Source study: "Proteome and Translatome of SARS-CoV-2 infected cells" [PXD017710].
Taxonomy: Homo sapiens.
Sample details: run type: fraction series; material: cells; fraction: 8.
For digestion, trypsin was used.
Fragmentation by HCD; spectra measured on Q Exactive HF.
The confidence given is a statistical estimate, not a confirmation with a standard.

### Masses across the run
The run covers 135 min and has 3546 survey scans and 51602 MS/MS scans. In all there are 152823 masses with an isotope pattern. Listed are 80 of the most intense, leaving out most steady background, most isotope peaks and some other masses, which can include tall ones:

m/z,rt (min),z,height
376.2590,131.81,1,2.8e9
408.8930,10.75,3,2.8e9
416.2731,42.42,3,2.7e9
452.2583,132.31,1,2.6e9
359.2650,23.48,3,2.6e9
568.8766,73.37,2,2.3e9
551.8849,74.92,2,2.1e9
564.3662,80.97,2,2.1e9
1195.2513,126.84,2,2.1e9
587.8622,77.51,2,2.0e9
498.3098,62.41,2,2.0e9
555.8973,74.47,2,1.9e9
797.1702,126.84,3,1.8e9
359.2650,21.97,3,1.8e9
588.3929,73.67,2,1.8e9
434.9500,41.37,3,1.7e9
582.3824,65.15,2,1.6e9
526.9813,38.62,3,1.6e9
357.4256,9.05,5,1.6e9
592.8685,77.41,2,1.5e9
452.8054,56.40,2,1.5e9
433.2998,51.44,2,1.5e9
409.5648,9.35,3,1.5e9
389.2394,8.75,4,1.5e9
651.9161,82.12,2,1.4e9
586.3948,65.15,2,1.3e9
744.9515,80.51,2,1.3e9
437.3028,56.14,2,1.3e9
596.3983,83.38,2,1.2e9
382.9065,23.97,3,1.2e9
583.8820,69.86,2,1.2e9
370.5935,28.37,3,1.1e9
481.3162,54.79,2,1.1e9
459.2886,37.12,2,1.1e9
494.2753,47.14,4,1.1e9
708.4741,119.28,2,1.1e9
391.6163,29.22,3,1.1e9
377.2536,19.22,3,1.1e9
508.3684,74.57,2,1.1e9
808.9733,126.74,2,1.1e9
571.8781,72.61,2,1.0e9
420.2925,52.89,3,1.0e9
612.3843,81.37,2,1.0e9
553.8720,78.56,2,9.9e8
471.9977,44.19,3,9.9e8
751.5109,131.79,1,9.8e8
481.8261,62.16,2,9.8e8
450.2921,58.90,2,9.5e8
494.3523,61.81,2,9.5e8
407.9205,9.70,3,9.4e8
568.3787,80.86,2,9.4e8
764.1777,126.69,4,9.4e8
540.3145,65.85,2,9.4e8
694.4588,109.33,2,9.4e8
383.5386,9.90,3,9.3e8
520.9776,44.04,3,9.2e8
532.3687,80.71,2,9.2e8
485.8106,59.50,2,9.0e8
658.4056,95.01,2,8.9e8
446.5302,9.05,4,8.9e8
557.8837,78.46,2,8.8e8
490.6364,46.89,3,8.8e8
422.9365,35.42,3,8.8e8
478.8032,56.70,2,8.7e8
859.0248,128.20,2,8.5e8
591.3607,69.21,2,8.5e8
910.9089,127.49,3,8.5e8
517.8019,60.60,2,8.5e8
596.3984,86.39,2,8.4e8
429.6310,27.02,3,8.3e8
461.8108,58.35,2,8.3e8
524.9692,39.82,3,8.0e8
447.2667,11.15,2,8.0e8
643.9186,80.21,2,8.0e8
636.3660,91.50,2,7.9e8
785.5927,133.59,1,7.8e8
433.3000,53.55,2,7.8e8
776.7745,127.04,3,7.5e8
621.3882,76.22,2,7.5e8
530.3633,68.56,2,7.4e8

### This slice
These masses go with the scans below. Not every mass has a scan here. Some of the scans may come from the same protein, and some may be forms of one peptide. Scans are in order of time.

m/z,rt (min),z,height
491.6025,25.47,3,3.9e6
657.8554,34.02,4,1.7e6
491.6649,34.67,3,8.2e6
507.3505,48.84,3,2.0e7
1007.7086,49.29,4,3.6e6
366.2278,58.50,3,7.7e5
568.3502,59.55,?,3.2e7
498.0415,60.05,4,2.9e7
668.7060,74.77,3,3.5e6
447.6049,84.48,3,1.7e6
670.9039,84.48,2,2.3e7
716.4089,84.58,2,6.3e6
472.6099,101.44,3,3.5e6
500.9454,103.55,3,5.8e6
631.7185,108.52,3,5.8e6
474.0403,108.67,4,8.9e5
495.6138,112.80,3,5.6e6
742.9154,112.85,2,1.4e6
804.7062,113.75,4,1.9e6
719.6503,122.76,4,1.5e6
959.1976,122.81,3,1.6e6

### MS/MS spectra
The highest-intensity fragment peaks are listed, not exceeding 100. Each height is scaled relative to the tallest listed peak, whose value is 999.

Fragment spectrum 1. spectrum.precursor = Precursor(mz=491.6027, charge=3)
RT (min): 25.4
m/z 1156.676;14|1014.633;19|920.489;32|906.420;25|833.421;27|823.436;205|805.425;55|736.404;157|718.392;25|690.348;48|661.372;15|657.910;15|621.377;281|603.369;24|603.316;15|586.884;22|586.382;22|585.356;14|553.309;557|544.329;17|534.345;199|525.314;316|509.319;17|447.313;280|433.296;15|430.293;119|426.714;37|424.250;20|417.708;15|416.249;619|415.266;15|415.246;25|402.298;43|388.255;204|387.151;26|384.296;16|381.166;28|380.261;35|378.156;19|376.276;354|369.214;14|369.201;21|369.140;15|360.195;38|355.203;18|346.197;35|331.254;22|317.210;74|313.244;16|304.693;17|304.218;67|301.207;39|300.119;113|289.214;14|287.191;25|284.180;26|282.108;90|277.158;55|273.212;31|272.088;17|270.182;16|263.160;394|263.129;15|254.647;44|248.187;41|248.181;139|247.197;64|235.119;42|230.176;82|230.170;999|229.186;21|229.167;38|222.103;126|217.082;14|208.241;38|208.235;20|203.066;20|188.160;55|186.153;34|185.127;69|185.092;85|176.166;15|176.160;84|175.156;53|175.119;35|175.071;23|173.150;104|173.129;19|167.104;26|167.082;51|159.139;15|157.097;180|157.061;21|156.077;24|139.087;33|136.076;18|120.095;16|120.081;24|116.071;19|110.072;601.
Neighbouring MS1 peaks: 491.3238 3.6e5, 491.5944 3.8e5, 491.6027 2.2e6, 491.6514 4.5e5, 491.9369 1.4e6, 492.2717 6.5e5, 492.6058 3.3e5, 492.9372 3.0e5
Possible sequences:
#1 (tmt)-WHPSDSSAK(tmt) | 99%
Matched peaks: imm(H) (110.072) | SS-H2O internal (157.061) | PS-CO internal (157.097) | PS-H2O internal (167.082) | SS internal (175.071) | PS internal (185.092) | SD internal (203.066) | intact tag (230.170) | HP internal (235.119) | b2++ (277.158) | PSD-H2O internal (282.108) | PSD internal (300.119) | b4-H2O++ (360.195) | b4++ (369.201) | y1+ (376.276) | PSDS internal (387.151) | a1+ (388.255) | b1+ (416.249) | b5-H2O++ (417.708) | b5++ (426.714) | y2+ (447.313) | a2+ (525.314) | y3+ (534.345) | b2+ (553.309) | y4-H2O+ (603.369) | y4+ (621.377) | y5-H2O+ (718.392) | y5+ (736.404) | y6-H2O+ (805.425) | y6+ (823.436) | y7+ (920.489)

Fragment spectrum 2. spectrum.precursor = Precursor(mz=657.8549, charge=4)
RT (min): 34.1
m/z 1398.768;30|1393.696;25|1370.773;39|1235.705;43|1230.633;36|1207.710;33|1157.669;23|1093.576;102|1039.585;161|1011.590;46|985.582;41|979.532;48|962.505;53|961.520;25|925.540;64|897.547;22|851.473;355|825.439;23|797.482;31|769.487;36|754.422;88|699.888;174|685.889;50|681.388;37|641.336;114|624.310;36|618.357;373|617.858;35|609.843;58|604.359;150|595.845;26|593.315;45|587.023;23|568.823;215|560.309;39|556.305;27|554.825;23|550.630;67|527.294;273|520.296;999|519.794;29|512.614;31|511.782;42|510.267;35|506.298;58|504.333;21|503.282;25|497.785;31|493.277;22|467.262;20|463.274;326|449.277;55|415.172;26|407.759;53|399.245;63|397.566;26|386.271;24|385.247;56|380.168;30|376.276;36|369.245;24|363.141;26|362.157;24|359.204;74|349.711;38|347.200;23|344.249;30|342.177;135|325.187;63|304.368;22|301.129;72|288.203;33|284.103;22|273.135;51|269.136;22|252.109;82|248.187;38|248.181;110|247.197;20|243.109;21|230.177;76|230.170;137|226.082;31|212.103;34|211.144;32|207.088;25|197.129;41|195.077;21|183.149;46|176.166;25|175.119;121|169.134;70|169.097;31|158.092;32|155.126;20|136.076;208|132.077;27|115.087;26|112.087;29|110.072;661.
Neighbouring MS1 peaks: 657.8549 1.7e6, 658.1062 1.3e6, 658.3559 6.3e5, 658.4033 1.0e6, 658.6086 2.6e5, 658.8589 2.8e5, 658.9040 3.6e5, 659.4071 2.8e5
Possible sequences:
#1 (tmt)-RPAGSVQNPVYHNQPLNPAPSR | 99%
Matched peaks: imm(H) (110.072) | imm(R-NH3) (112.087) | imm(Y) (136.076) | y1-NH3+ (158.092) | PA internal (169.097) | PV-CO internal (169.134) | y1+ (175.119) | PL-CO internal (183.149) | PV internal (197.129) | PL internal (211.144) | NP internal (212.103) | intact tag (230.170) | QN internal (243.109) | HN internal (252.109) | YH-CO internal (273.135) | YH internal (301.129) | PLN internal (325.187) | y3-NH3+ (342.177) | b5++ (349.711) | y3+ (359.204) | HNQ internal (380.168) | b1+ (386.271) | b6++ (399.245) | YHN internal (415.172) | b7++ (463.274) | PLNPA internal (493.277) | y5-NH3+ (510.267) | b8-NH3++ (511.782) | b12+++ (512.614) | b8++ (520.296) | y5+ (527.294) | b13+++ (550.630) | b9-NH3++ (560.309) | b9++ (568.823) | b14+++ (593.315) | b10-NH3++ (609.843) | b10++ (618.357) | y6-NH3+ (624.310) | y6+ (641.336) | b5-NH3+ (681.388) | b11++ (699.888) | y7+ (754.422) | a6+ (769.487) | b6+ (797.482) | b13++ (825.439) | y8+ (851.473) | a7+ (897.547) | b7+ (925.540) | y9-H2O+ (961.520) | y9-NH3+ (962.505) | y9+ (979.532) | a8+ (1011.590) | b8+ (1039.585) | y10+ (1093.576) | a10+ (1207.710) | y11+ (1230.633) | b10+ (1235.705) | a11+ (1370.773) | y12+ (1393.696) | b11+ (1398.768)

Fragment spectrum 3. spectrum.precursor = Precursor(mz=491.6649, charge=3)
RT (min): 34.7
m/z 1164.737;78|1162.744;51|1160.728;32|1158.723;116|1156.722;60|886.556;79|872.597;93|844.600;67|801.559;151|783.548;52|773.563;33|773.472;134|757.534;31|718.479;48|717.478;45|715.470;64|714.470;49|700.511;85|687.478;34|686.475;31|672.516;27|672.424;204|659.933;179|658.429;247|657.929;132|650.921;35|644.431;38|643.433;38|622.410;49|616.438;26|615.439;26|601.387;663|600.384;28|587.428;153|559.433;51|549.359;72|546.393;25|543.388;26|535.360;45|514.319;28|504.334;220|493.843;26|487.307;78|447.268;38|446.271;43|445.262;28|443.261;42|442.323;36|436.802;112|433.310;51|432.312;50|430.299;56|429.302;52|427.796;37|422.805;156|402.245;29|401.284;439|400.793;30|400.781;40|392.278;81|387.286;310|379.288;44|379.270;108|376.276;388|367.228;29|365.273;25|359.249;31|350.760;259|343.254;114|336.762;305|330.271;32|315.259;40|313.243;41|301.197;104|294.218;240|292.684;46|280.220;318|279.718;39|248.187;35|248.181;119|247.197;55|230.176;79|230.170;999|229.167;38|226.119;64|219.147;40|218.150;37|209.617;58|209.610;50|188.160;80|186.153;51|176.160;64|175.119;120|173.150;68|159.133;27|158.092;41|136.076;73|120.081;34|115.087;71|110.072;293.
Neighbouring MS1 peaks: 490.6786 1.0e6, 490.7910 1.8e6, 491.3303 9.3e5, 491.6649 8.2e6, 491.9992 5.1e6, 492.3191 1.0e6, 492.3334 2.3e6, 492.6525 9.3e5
Possible sequences:
#1 (tmt)-K(tmt)LTAPQK(tmt) | 99%
Matched peaks: intact tag (230.170) | y3-NH3++ (292.684) | b1++ (294.218) | y3++ (301.197) | b2++ (350.760) | y1-NH3+ (359.249) | y1+ (376.276) | b3-H2O++ (392.278) | b3++ (401.284) | b4-H2O++ (427.796) | b4++ (436.802) | y2-NH3+ (487.307) | y2+ (504.334) | b6++ (549.359) | a1+ (559.433) | b1+ (587.428) | y3+ (601.387) | y4+ (672.424) | a2+ (672.516) | b2+ (700.511) | y5+ (773.472) | a3+ (773.563) | b3-H2O+ (783.548) | b3+ (801.559) | a4+ (844.600) | b4+ (872.597) | y6+ (886.556)

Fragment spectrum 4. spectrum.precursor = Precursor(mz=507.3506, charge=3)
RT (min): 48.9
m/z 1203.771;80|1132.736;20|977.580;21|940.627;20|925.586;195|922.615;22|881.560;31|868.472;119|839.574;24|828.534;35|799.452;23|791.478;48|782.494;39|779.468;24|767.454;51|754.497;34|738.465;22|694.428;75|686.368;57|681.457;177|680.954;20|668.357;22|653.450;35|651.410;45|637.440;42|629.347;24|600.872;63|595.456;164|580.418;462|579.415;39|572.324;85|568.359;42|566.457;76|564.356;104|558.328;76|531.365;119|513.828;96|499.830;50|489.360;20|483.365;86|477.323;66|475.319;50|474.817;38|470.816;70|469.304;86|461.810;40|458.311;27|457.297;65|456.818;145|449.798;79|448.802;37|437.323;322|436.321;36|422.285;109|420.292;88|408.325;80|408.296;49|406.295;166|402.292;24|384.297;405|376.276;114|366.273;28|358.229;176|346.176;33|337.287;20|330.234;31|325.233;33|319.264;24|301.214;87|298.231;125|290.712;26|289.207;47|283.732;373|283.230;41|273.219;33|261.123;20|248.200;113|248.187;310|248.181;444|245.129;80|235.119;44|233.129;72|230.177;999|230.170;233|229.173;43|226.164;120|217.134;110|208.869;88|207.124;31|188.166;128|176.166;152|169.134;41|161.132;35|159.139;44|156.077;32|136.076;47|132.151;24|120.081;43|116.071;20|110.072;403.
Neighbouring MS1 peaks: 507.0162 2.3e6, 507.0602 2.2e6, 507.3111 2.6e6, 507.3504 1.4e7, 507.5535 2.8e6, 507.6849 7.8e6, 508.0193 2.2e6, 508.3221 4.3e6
Possible sequences: no peptide assigned

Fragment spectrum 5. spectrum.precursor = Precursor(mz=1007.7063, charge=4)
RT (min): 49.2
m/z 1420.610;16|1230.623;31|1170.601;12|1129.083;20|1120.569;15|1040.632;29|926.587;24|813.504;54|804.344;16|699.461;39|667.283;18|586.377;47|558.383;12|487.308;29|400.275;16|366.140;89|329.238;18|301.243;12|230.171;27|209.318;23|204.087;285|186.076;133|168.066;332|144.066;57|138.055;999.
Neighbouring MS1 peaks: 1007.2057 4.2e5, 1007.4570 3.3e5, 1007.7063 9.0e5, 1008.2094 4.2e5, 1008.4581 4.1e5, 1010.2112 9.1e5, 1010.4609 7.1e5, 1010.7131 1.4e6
Possible sequences:
#1 (tmt)-VASVININPNTTHSTGSC(cam)R, glycosylated (about 1769 Da of glycan, composition uncertain), taking the precursor as the M+2 isotope peak | 90%
Matched peaks: HexNAc fragment (138.055) | HexNAc fragment (144.066) | HexNAc-2H2O (168.066) | HexNAc-H2O (186.076) | HexNAc (204.087) | intact tag (230.171) | a1+ (301.243) | b1+ (329.238) | HexHexNAc (366.140) | b2+ (400.275) | b3+ (487.308) | a4+ (558.383) | b4+ (586.377) | y6+ (667.283) | b5+ (699.461) | y7+ (804.344) | b6+ (813.504) | b7+ (926.587) | b8+ (1040.632) | Y0++ (1129.083) | Y1++ (1230.623)

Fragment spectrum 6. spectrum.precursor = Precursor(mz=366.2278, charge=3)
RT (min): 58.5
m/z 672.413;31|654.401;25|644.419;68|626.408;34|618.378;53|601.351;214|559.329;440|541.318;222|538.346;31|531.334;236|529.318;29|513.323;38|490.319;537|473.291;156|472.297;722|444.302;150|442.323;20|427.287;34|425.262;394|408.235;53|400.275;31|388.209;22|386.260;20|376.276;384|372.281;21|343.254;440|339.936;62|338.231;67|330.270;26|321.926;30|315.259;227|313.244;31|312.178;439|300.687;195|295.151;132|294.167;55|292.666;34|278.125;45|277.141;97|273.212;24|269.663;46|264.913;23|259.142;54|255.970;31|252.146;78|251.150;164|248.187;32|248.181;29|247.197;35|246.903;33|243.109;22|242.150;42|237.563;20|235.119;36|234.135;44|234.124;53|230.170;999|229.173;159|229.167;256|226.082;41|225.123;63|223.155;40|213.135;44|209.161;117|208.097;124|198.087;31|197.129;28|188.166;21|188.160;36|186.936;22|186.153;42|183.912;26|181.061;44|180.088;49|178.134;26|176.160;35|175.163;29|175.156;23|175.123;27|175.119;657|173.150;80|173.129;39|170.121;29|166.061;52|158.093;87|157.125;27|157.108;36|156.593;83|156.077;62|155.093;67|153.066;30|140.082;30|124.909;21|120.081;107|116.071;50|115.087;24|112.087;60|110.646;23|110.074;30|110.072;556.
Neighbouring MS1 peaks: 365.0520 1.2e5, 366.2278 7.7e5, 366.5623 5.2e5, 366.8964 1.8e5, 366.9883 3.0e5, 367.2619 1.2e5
Possible sequences:
#1 (tmt)-LESILHR | 90%
Matched peaks: imm(H) (110.072) | imm(R-NH3) (112.087) | y2++ (156.593) | y1-H2O+ (157.108) | y1-NH3+ (158.093) | y1+ (175.119) | y3++ (213.135) | LH-CO internal (223.155) | intact tag (230.170) | LH internal (251.150) | y6+++ (252.146) | y2-H2O+ (294.167) | y2-NH3+ (295.151) | y2+ (312.178) | a1+ (315.259) | b1+ (343.254) | y3-NH3+ (408.235) | y3+ (425.262) | a2+ (444.302) | b2+ (472.297) | a3+ (531.334) | y4+ (538.346) | b3-H2O+ (541.318) | b3+ (559.329) | a4+ (644.419) | b4-H2O+ (654.401) | b4+ (672.413)

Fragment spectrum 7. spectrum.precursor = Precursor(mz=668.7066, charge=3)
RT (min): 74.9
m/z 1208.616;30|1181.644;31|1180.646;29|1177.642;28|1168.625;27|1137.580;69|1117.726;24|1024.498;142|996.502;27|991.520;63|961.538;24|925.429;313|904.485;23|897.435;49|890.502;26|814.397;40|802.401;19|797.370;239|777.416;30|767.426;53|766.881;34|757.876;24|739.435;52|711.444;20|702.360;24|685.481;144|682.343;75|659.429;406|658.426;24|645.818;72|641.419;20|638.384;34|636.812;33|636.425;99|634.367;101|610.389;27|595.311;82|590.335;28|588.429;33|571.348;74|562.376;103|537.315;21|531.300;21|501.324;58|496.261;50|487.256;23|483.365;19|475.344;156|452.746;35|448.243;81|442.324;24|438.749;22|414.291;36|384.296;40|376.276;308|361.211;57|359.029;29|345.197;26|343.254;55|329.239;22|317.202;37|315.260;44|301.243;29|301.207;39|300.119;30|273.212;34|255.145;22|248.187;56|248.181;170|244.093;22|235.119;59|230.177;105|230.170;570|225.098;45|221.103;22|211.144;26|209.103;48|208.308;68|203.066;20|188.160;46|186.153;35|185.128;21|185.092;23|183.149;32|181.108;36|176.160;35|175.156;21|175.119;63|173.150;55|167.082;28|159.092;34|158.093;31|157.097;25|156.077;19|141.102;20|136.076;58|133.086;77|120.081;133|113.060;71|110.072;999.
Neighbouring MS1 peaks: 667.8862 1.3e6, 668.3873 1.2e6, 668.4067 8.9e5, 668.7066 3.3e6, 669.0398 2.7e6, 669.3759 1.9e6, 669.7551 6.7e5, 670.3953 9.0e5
Possible sequences:
#1 (tmt)-SMFSDQVLAHPSVK(tmt) | 99%
Matched peaks: imm(H) (110.072) | imm(F) (120.081) | PS-CO internal (157.097) | PS-H2O internal (167.082) | AH-CO internal (181.108) | PS internal (185.092) | LA internal (185.128) | SD internal (203.066) | AH internal (209.103) | intact tag (230.170) | HP internal (235.119) | DQ internal (244.093) | b1+ (317.202) | y1+ (376.276) | b2+ (448.243) | y2+ (475.344) | y3+ (562.376) | b3+ (595.311) | y4-H2O+ (641.419) | y4+ (659.429) | b4+ (682.343) | b5+ (797.370) | a6+ (897.435) | b6+ (925.429) | a7+ (996.502) | b7+ (1024.498) | b8+ (1137.580) | b9+ (1208.616)

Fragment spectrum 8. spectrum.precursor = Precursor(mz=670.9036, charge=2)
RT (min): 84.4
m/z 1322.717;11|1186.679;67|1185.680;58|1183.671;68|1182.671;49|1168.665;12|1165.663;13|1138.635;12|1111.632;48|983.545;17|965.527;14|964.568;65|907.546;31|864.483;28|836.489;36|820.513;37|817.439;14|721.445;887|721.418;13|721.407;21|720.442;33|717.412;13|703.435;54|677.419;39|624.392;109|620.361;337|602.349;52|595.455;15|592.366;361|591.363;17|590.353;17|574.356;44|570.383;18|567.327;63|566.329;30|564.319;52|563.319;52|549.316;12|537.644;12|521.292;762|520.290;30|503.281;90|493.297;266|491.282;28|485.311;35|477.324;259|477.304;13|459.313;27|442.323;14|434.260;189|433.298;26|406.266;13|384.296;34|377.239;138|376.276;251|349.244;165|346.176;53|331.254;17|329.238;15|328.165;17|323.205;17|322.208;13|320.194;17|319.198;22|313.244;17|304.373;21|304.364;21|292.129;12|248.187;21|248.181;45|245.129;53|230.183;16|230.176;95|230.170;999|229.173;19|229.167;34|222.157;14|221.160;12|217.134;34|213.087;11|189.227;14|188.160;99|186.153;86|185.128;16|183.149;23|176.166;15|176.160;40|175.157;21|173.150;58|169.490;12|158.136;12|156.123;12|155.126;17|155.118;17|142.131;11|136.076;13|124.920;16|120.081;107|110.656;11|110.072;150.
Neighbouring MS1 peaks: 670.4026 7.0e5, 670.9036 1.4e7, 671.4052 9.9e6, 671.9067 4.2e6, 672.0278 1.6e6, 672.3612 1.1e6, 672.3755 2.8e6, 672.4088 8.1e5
Possible sequences:
#1 (tmt)-FGSVPFTK(tmt) | 99%
Matched peaks: imm(F) (120.081) | PF-CO internal (217.134) | intact tag (230.170) | PF internal (245.129) | PFT-H2O internal (328.165) | PFT internal (346.176) | a1+ (349.244) | y1+ (376.276) | b1+ (377.239) | a2+ (406.266) | b2+ (434.260) | y2-H2O+ (459.313) | y2+ (477.324) | a3+ (493.297) | b3-H2O+ (503.281) | b3+ (521.292) | a4+ (592.366) | b4-H2O+ (602.349) | b4+ (620.361) | y3+ (624.392) | y4-H2O+ (703.435) | b5+ (717.412) | y4+ (721.445) | y5+ (820.513) | a6+ (836.489) | b6+ (864.483) | y6+ (907.546) | y7+ (964.568) | b7+ (965.527)

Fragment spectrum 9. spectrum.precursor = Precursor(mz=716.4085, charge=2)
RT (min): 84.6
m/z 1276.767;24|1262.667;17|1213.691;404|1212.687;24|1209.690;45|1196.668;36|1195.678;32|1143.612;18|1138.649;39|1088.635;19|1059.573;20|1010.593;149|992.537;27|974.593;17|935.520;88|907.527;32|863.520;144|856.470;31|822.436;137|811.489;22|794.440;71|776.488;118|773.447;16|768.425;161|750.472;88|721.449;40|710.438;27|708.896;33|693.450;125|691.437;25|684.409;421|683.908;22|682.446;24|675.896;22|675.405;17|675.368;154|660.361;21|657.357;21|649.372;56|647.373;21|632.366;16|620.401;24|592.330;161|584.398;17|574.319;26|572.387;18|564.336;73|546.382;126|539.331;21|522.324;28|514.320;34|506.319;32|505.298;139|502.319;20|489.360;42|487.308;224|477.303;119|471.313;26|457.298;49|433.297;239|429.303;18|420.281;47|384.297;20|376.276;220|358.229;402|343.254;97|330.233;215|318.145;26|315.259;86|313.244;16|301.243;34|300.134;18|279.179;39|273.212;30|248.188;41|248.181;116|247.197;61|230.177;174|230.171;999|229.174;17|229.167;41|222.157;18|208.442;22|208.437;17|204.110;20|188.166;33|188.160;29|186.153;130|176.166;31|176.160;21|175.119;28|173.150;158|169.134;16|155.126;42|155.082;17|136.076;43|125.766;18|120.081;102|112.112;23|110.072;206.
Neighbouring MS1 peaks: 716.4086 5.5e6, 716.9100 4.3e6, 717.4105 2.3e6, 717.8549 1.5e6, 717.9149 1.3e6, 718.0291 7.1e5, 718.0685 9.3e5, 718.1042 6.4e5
Possible sequences:
#1 (tmt)-QFSM(ox)FLGK(tmt) | 99%
Matched peaks: imm(F) (120.081) | intact tag (230.171) | a1+ (330.233) | b1+ (358.229) | y1+ (376.276) | y2+ (433.297) | a2+ (477.303) | b2+ (505.298) | y3+ (546.382) | a3+ (564.336) | b3-H2O+ (574.319) | b3+ (592.330) | b4-CH4SO+ (675.368) | precursor-CH4SO++ (684.409) | y4+ (693.450) | y5-CH4SO+ (776.488) | b5-CH4SO+ (822.436) | y6-CH4SO+ (863.520) | b6-CH4SO+ (935.520) | b7-CH4SO+ (992.537) | y7-CH4SO+ (1010.593)
Looks chimeric with: (tmt)-LNGPVTMLK(tmt) (2+, m/z 715.95): b2+ (457.298) | y2+ (489.360) | b3+ (514.320) | y3+ (620.401) | b5+ (710.438) | y4+ (721.449) | b6+ (811.489) | y7+ (974.593) | y8+ (1088.635)

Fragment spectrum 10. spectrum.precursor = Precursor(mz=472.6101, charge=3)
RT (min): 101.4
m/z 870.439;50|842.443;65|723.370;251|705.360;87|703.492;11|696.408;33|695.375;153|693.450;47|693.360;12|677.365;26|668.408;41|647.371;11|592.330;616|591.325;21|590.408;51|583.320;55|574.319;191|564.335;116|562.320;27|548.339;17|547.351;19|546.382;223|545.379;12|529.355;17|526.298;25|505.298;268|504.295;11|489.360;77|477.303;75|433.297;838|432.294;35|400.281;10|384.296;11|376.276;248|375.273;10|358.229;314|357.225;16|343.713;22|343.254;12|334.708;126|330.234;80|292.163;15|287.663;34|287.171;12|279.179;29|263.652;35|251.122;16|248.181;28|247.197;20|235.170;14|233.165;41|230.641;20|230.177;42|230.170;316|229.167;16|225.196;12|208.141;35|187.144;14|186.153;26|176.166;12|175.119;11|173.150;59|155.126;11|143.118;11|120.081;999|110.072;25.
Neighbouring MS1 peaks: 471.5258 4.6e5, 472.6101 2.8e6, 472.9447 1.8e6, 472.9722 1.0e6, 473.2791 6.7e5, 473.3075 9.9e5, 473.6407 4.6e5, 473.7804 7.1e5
Against scan 9, this peptide measures about 15.99 Da lighter. Shared peaks include that scan's b1+, b2+, b3+, y1+, y2+, y3+ and y4+.
Possible sequences:
#1 (tmt)-QFSMFLGK(tmt) | 99%
Matched peaks: imm(F) (120.081) | intact tag (230.170) | a1+ (330.234) | b1+ (358.229) | y1+ (376.276) | y2+ (433.297) | a2+ (477.303) | b2+ (505.298) | y3-NH3+ (529.355) | y3+ (546.382) | a3+ (564.335) | b3-H2O+ (574.319) | b3+ (592.330) | y4+ (693.450) | a4+ (695.375) | b4-H2O+ (705.360) | b4+ (723.370) | a5+ (842.443) | b5+ (870.439)

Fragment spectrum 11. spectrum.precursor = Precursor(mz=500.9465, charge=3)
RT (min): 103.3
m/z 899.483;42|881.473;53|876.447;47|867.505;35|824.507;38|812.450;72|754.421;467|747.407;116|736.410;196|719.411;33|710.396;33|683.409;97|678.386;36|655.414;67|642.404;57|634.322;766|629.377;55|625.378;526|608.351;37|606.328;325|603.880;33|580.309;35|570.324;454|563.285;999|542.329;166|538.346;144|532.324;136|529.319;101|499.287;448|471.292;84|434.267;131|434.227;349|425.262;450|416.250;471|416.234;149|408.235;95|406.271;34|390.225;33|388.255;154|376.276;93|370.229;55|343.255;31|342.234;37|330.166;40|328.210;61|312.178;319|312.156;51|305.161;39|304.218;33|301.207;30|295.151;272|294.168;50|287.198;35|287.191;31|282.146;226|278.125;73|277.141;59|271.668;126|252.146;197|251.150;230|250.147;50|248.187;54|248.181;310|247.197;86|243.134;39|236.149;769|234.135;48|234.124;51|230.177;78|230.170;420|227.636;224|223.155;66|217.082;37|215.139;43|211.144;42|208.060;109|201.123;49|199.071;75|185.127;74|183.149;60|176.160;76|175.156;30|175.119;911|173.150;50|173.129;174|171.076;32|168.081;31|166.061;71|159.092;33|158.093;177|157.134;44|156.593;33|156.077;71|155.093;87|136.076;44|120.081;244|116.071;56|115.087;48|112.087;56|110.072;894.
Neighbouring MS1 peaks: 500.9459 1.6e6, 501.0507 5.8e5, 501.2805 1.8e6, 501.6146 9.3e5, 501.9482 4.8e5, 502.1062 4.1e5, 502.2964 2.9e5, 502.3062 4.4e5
Compared with scan 6, this peptide measures about 404.16 Da heavier. Shared peaks include scan 6's y1+, y2+, y2++, y3+ and y4+. Moved by the same mass: scan 6's b1+ to 747.407 (b4+ here), b2+ to 876.447 (b5+ here).
Possible sequences:
#1 (tmt)-WM(ox)ALESILHR | 99%
Matched peaks: imm(H) (110.072) | imm(R-NH3) (112.087) | y2++ (156.593) | AL-CO internal (157.134) | y1-NH3+ (158.093) | imm(W) (159.092) | SI-CO internal (173.129) | y1+ (175.119) | AL internal (185.127) | ES-H2O internal (199.071) | SI internal (201.123) | LE-CO internal (215.139) | ES internal (217.082) | LH-CO internal (223.155) | intact tag (230.170) | LE internal (243.134) | LH internal (251.150) | y2-H2O+ (294.168) | y2-NH3+ (295.151) | LES-H2O internal (312.156) | y2+ (312.178) | LES internal (330.166) | a1+ (388.255) | y3-NH3+ (408.235) | b1+ (416.250) | y3+ (425.262) | b2-CH4SO+ (499.287) | y4+ (538.346) | b2+ (563.285) | b3-CH4SO+ (570.324) | a3+ (606.328) | y5-NH3+ (608.351) | y5+ (625.378) | b3+ (634.322) | b4-CH4SO+ (683.409) | a4+ (719.411) | y6-H2O+ (736.410) | b4+ (747.407) | y6+ (754.421) | b5-CH4SO+ (812.450) | y7+ (867.505) | b5+ (876.447) | b6-CH4SO+ (899.483)

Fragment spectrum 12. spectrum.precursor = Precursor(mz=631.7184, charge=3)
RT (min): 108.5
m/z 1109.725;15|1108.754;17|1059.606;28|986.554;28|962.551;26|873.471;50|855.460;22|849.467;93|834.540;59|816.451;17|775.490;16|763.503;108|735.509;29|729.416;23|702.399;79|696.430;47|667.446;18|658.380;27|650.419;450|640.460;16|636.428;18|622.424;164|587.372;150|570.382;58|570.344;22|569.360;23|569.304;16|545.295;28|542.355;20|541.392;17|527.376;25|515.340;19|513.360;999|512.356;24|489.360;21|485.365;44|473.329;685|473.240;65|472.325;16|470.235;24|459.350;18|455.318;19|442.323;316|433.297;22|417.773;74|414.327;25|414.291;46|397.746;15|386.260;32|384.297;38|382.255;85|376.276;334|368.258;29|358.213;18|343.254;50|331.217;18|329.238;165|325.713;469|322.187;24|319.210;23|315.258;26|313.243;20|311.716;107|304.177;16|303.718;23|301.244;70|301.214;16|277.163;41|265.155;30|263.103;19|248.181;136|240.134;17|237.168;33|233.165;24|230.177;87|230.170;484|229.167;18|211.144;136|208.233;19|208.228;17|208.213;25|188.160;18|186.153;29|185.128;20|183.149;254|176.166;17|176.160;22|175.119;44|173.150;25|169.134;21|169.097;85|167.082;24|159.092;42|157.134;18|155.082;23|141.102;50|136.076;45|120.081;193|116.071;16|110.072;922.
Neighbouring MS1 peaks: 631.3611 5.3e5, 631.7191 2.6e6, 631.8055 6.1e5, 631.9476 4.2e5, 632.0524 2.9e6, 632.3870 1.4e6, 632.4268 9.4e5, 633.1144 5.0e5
Possible sequences:
#1 (tmt)-VLAHLAPLFDNPK(tmt) | 99%
Matched peaks: imm(H) (110.072) | imm(F) (120.081) | AP-CO internal (141.102) | LA-CO internal (157.134) | AP internal (169.097) | PL-CO internal (183.149) | LA internal (185.128) | PL internal (211.144) | intact tag (230.170) | y2++ (237.168) | FD internal (263.103) | a1+ (301.244) | LAH internal (322.187) | b4++ (325.713) | b1+ (329.238) | PLF internal (358.213) | y1+ (376.276) | b5++ (382.255) | a2+ (414.327) | b6++ (417.773) | b2+ (442.323) | y2-H2O+ (455.318) | PLFD internal (473.240) | y2+ (473.329) | a3+ (485.365) | b3+ (513.360) | y3-H2O+ (569.360) | y3-NH3+ (570.344) | y3+ (587.372) | a4+ (622.424) | b4+ (650.419) | y4+ (702.399) | a5+ (735.509) | b5+ (763.503) | b6+ (834.540) | y5+ (849.467) | y6+ (962.551) | y7+ (1059.606)

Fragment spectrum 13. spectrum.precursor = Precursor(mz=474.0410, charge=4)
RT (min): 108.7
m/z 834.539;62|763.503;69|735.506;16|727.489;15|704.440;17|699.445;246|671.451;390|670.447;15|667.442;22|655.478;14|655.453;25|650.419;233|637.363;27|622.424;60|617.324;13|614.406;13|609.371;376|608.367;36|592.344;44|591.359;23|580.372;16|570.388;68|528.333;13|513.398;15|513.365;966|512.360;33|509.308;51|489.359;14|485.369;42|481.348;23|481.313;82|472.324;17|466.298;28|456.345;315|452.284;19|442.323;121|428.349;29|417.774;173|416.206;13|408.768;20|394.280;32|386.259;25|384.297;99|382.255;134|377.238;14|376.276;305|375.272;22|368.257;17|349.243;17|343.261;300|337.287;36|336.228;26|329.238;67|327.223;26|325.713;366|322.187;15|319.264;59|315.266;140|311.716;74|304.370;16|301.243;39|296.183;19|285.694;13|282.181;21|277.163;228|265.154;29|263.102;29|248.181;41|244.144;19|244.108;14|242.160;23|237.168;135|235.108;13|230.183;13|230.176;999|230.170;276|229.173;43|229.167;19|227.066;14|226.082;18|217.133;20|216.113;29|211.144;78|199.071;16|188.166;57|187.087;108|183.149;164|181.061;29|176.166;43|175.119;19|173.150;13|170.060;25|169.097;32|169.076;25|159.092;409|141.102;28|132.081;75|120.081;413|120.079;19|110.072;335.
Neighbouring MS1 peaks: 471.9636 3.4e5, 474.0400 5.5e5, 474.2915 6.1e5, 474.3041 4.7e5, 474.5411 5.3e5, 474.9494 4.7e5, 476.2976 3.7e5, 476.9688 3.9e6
Same neutral mass as scan 12, in a different charge state and at about the same time. Recurring here: scan 12's b4+, b4++, b5+, b5++, b6+, b6++, y1+ and y2++.
Possible sequences:
#1 (tmt)-VLAHLAPLFDNPK(tmt) | 99%
Matched peaks: imm(H) (110.072) | imm(F) (120.081) | intact tag (230.170) | y2++ (237.168) | LAP internal (282.181) | a1+ (301.243) | LAH internal (322.187) | b4++ (325.713) | b1+ (329.238) | y1+ (376.276) | b5++ (382.255) | b6-H2O++ (408.768) | b6++ (417.774) | b2+ (442.323) | b7++ (466.298) | a3+ (485.369) | b3+ (513.365) | a4+ (622.424) | b4+ (650.419) | a5+ (735.506) | b5+ (763.503) | b6+ (834.539)

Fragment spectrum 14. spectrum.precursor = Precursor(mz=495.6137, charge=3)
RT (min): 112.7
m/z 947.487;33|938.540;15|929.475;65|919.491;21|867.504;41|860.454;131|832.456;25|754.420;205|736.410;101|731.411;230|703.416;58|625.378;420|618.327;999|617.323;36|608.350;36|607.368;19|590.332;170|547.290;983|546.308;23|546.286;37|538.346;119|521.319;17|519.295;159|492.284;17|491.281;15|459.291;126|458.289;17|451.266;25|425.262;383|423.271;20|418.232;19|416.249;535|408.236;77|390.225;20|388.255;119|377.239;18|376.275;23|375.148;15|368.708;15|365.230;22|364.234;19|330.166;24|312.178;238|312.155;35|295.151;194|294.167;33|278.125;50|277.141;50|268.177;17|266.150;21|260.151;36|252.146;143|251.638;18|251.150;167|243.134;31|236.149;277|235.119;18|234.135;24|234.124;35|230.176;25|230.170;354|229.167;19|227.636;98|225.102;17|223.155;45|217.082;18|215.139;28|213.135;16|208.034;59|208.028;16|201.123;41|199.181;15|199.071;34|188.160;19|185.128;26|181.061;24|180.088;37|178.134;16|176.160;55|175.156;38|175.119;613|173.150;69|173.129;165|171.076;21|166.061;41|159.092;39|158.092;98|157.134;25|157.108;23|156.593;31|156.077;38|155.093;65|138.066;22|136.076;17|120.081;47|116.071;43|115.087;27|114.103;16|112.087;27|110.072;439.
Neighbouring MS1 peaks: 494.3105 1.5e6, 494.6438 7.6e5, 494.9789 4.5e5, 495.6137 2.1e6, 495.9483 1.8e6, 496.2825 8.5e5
Compared with scan 11, the neutral mass is about 16.00 Da lighter. Recurring here: that scan's y1+, y2+, y2++, y3+, y4+, y5+, y6+ and y7+. Shifted by that mass: scan 11's b2+ to 547.290, b3+ to 618.327, b4+ to 731.411, b5+ to 860.454.
Possible sequences:
#1 (tmt)-WMALESILHR | 99%
Matched peaks: imm(H) (110.072) | imm(R-NH3) (112.087) | y2++ (156.593) | y1-H2O+ (157.108) | AL-CO internal (157.134) | y1-NH3+ (158.092) | imm(W) (159.092) | SI-CO internal (173.129) | y1+ (175.119) | AL internal (185.128) | ES-H2O internal (199.071) | SI internal (201.123) | y3++ (213.135) | LE-CO internal (215.139) | ES internal (217.082) | LH-CO internal (223.155) | intact tag (230.170) | LE internal (243.134) | LH internal (251.150) | y2-H2O+ (294.167) | y2-NH3+ (295.151) | LES-H2O internal (312.155) | y2+ (312.178) | LES internal (330.166) | ILH internal (364.234) | y6-H2O++ (368.708) | a1+ (388.255) | y3-NH3+ (408.236) | b1+ (416.249) | y3+ (425.262) | SILH internal (451.266) | a2+ (519.295) | y4-NH3+ (521.319) | y4+ (538.346) | b2+ (547.290) | a3+ (590.332) | y5-H2O+ (607.368) | y5-NH3+ (608.350) | b3+ (618.327) | y5+ (625.378) | a4+ (703.416) | b4+ (731.411) | y6-H2O+ (736.410) | y6+ (754.420) | a5+ (832.456) | b5+ (860.454) | y7+ (867.504) | a6+ (919.491) | b6-H2O+ (929.475) | y8+ (938.540) | b6+ (947.487)

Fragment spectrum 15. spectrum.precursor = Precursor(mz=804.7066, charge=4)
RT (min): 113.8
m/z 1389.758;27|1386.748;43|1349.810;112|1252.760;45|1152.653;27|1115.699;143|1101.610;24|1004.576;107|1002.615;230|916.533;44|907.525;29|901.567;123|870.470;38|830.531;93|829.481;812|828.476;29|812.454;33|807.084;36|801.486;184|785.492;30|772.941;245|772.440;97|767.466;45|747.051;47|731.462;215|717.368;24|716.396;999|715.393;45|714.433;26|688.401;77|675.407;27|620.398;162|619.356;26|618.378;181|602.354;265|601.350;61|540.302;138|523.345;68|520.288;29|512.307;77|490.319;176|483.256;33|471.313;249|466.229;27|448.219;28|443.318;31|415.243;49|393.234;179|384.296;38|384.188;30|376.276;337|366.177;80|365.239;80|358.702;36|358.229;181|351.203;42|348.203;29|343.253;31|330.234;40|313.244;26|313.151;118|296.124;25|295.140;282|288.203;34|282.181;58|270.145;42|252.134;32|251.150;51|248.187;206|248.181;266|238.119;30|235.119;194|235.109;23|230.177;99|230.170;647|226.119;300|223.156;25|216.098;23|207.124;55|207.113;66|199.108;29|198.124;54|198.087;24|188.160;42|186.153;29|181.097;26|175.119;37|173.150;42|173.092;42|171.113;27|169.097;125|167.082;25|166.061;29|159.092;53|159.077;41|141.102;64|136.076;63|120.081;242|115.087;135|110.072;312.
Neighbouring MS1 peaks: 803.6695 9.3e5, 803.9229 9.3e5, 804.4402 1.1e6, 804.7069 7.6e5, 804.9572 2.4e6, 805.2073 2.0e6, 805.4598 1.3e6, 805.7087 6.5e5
Possible sequences:
#1 (tmt)-QLMNLPQSAATPALSNPHLTAVLQNK(tmt) | 99%
Matched peaks: imm(H) (110.072) | PA-CO internal (141.102) | SA internal (159.077) | PA internal (169.097) | AV internal (171.113) | AT internal (173.092) | TP-H2O internal (181.097) | QS-H2O internal (198.087) | PQ-CO internal (198.124) | TP internal (199.108) | PH-CO internal (207.124) | QS internal (216.098) | HL-CO internal (223.156) | PQ internal (226.119) | intact tag (230.170) | PH internal (235.119) | HL internal (251.150) | ATP-H2O internal (252.134) | ATP internal (270.145) | PAL internal (282.181) | PQS-H2O internal (295.140) | PQS internal (313.151) | a1+ (330.234) | PHL internal (348.203) | b1+ (358.229) | y1+ (376.276) | PQSA internal (384.188) | a2+ (443.318) | b2+ (471.313) | PALSN internal (483.256) | y2+ (490.319) | PHLTA internal (520.288) | y3-NH3+ (601.350) | b3+ (602.354) | y3+ (618.378) | PHLTAV internal (619.356) | y10++ (675.407) | a4+ (688.401) | y4-NH3+ (714.433) | b4+ (716.396) | y4+ (731.462) | a5+ (801.486) | b5-NH3+ (812.454) | b5+ (829.481) | y5+ (830.531) | y6+ (901.567) | y15-H2O++ (907.525) | y15++ (916.533) | y7+ (1002.615) | y8+ (1115.699) | y9+ (1252.760) | y10+ (1349.810)

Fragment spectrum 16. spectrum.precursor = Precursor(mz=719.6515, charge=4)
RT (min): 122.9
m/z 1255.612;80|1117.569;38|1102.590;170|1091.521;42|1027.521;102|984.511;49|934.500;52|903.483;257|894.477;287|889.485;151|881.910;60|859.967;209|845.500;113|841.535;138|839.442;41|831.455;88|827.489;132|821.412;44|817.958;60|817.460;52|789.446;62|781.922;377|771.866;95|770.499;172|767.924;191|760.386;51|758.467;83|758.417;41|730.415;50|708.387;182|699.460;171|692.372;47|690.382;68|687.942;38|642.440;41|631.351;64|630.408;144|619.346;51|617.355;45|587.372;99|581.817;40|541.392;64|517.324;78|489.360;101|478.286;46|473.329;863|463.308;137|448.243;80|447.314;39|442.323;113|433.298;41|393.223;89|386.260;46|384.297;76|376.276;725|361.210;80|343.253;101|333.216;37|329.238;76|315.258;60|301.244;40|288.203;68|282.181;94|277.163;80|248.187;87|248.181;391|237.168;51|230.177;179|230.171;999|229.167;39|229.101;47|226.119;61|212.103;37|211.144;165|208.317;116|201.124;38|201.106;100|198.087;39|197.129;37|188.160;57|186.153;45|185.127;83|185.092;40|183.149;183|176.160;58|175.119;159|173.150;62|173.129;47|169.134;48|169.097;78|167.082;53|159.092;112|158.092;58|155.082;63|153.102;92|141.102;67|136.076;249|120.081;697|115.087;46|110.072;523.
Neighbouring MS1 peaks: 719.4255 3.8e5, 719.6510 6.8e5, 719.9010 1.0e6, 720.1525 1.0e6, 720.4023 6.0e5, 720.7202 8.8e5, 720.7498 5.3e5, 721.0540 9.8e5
Possible sequences:
#1 (tmt)-MSPSQFAR(me2)VPGFVGSPLAAMNPK(tmt) | 85%
Matched peaks: imm(F) (120.081) | intact tag (230.171) | y2++ (237.168) | PLA internal (282.181) | a1+ (333.216) | b1+ (361.210) | y1+ (376.276) | b2+ (448.243) | y2+ (473.329) | b8++ (581.817) | y3+ (587.372) | b9++ (631.351) | b11++ (708.387) | b5+ (760.386) | b12++ (781.922) | y5+ (789.446) | b13++ (831.455) | b14++ (859.967) | b15-H2O++ (894.477) | b15++ (903.483)

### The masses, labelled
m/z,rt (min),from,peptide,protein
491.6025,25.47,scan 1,(tmt)-WHPSDSSAK(tmt),TFIP11
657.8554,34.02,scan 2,(tmt)-RPAGSVQNPVYHNQPLNPAPSR,EGFR
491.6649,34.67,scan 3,(tmt)-K(tmt)LTAPQK(tmt),TFIP11
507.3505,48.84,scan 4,not assigned,-
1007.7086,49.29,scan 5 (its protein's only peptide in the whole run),"(tmt)-VASVININPNTTHSTGSC(cam)R plus an N-glycan near 1769 Da; its composition is open, taking the precursor as the M+2 isotope peak",LAMP2 (rests on one peptide)
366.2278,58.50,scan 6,(tmt)-LESILHR,EGFR (or a close relative)
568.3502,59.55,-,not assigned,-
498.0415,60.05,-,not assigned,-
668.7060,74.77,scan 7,(tmt)-SMFSDQVLAHPSVK(tmt),TFIP11
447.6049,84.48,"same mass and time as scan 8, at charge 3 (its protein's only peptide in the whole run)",(tmt)-FGSVPFTK(tmt),EXOC7 (rests on one peptide)
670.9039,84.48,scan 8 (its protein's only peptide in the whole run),(tmt)-FGSVPFTK(tmt),EXOC7 (rests on one peptide)
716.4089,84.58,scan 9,(tmt)-QFSM(ox)FLGK(tmt),GSTM3
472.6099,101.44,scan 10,(tmt)-QFSMFLGK(tmt),GSTM3
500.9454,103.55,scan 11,(tmt)-WM(ox)ALESILHR,EGFR
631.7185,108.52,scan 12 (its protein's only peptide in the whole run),(tmt)-VLAHLAPLFDNPK(tmt),INTS3 (rests on one peptide)
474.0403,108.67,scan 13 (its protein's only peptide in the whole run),(tmt)-VLAHLAPLFDNPK(tmt),INTS3 (rests on one peptide)
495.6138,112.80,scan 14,(tmt)-WMALESILHR,EGFR
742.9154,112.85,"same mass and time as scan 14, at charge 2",(tmt)-WMALESILHR,EGFR
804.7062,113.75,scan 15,(tmt)-QLMNLPQSAATPALSNPHLTAVLQNK(tmt),PATL1
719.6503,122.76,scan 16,(tmt)-MSPSQFAR(me2)VPGFVGSPLAAMNPK(tmt),PATL1
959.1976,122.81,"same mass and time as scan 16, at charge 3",(tmt)-MSPSQFAR(me2)VPGFVGSPLAAMNPK(tmt),PATL1

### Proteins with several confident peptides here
- Scans 1, 3 and 7: 3 peptides of Tuftelin-interacting protein 11 (TFIP11, Q9UBB9). These scans cover residues 255-261, 581-589 and 688-701 of its 837 residues.
- Scans 2, 6, 11 and 14: 3 peptides of Epidermal growth factor receptor (EGFR, P00533). These scans cover residues 880-889 and 1100-1121 of its 1210 residues. 1 of the peptides could also come from a close relative.
- Scans 15 and 16: 2 peptides of Protein PAT1 homolog 1 (PATL1, Q86TB9). These scans cover residues 277-299 and 658-683 of its 770 residues.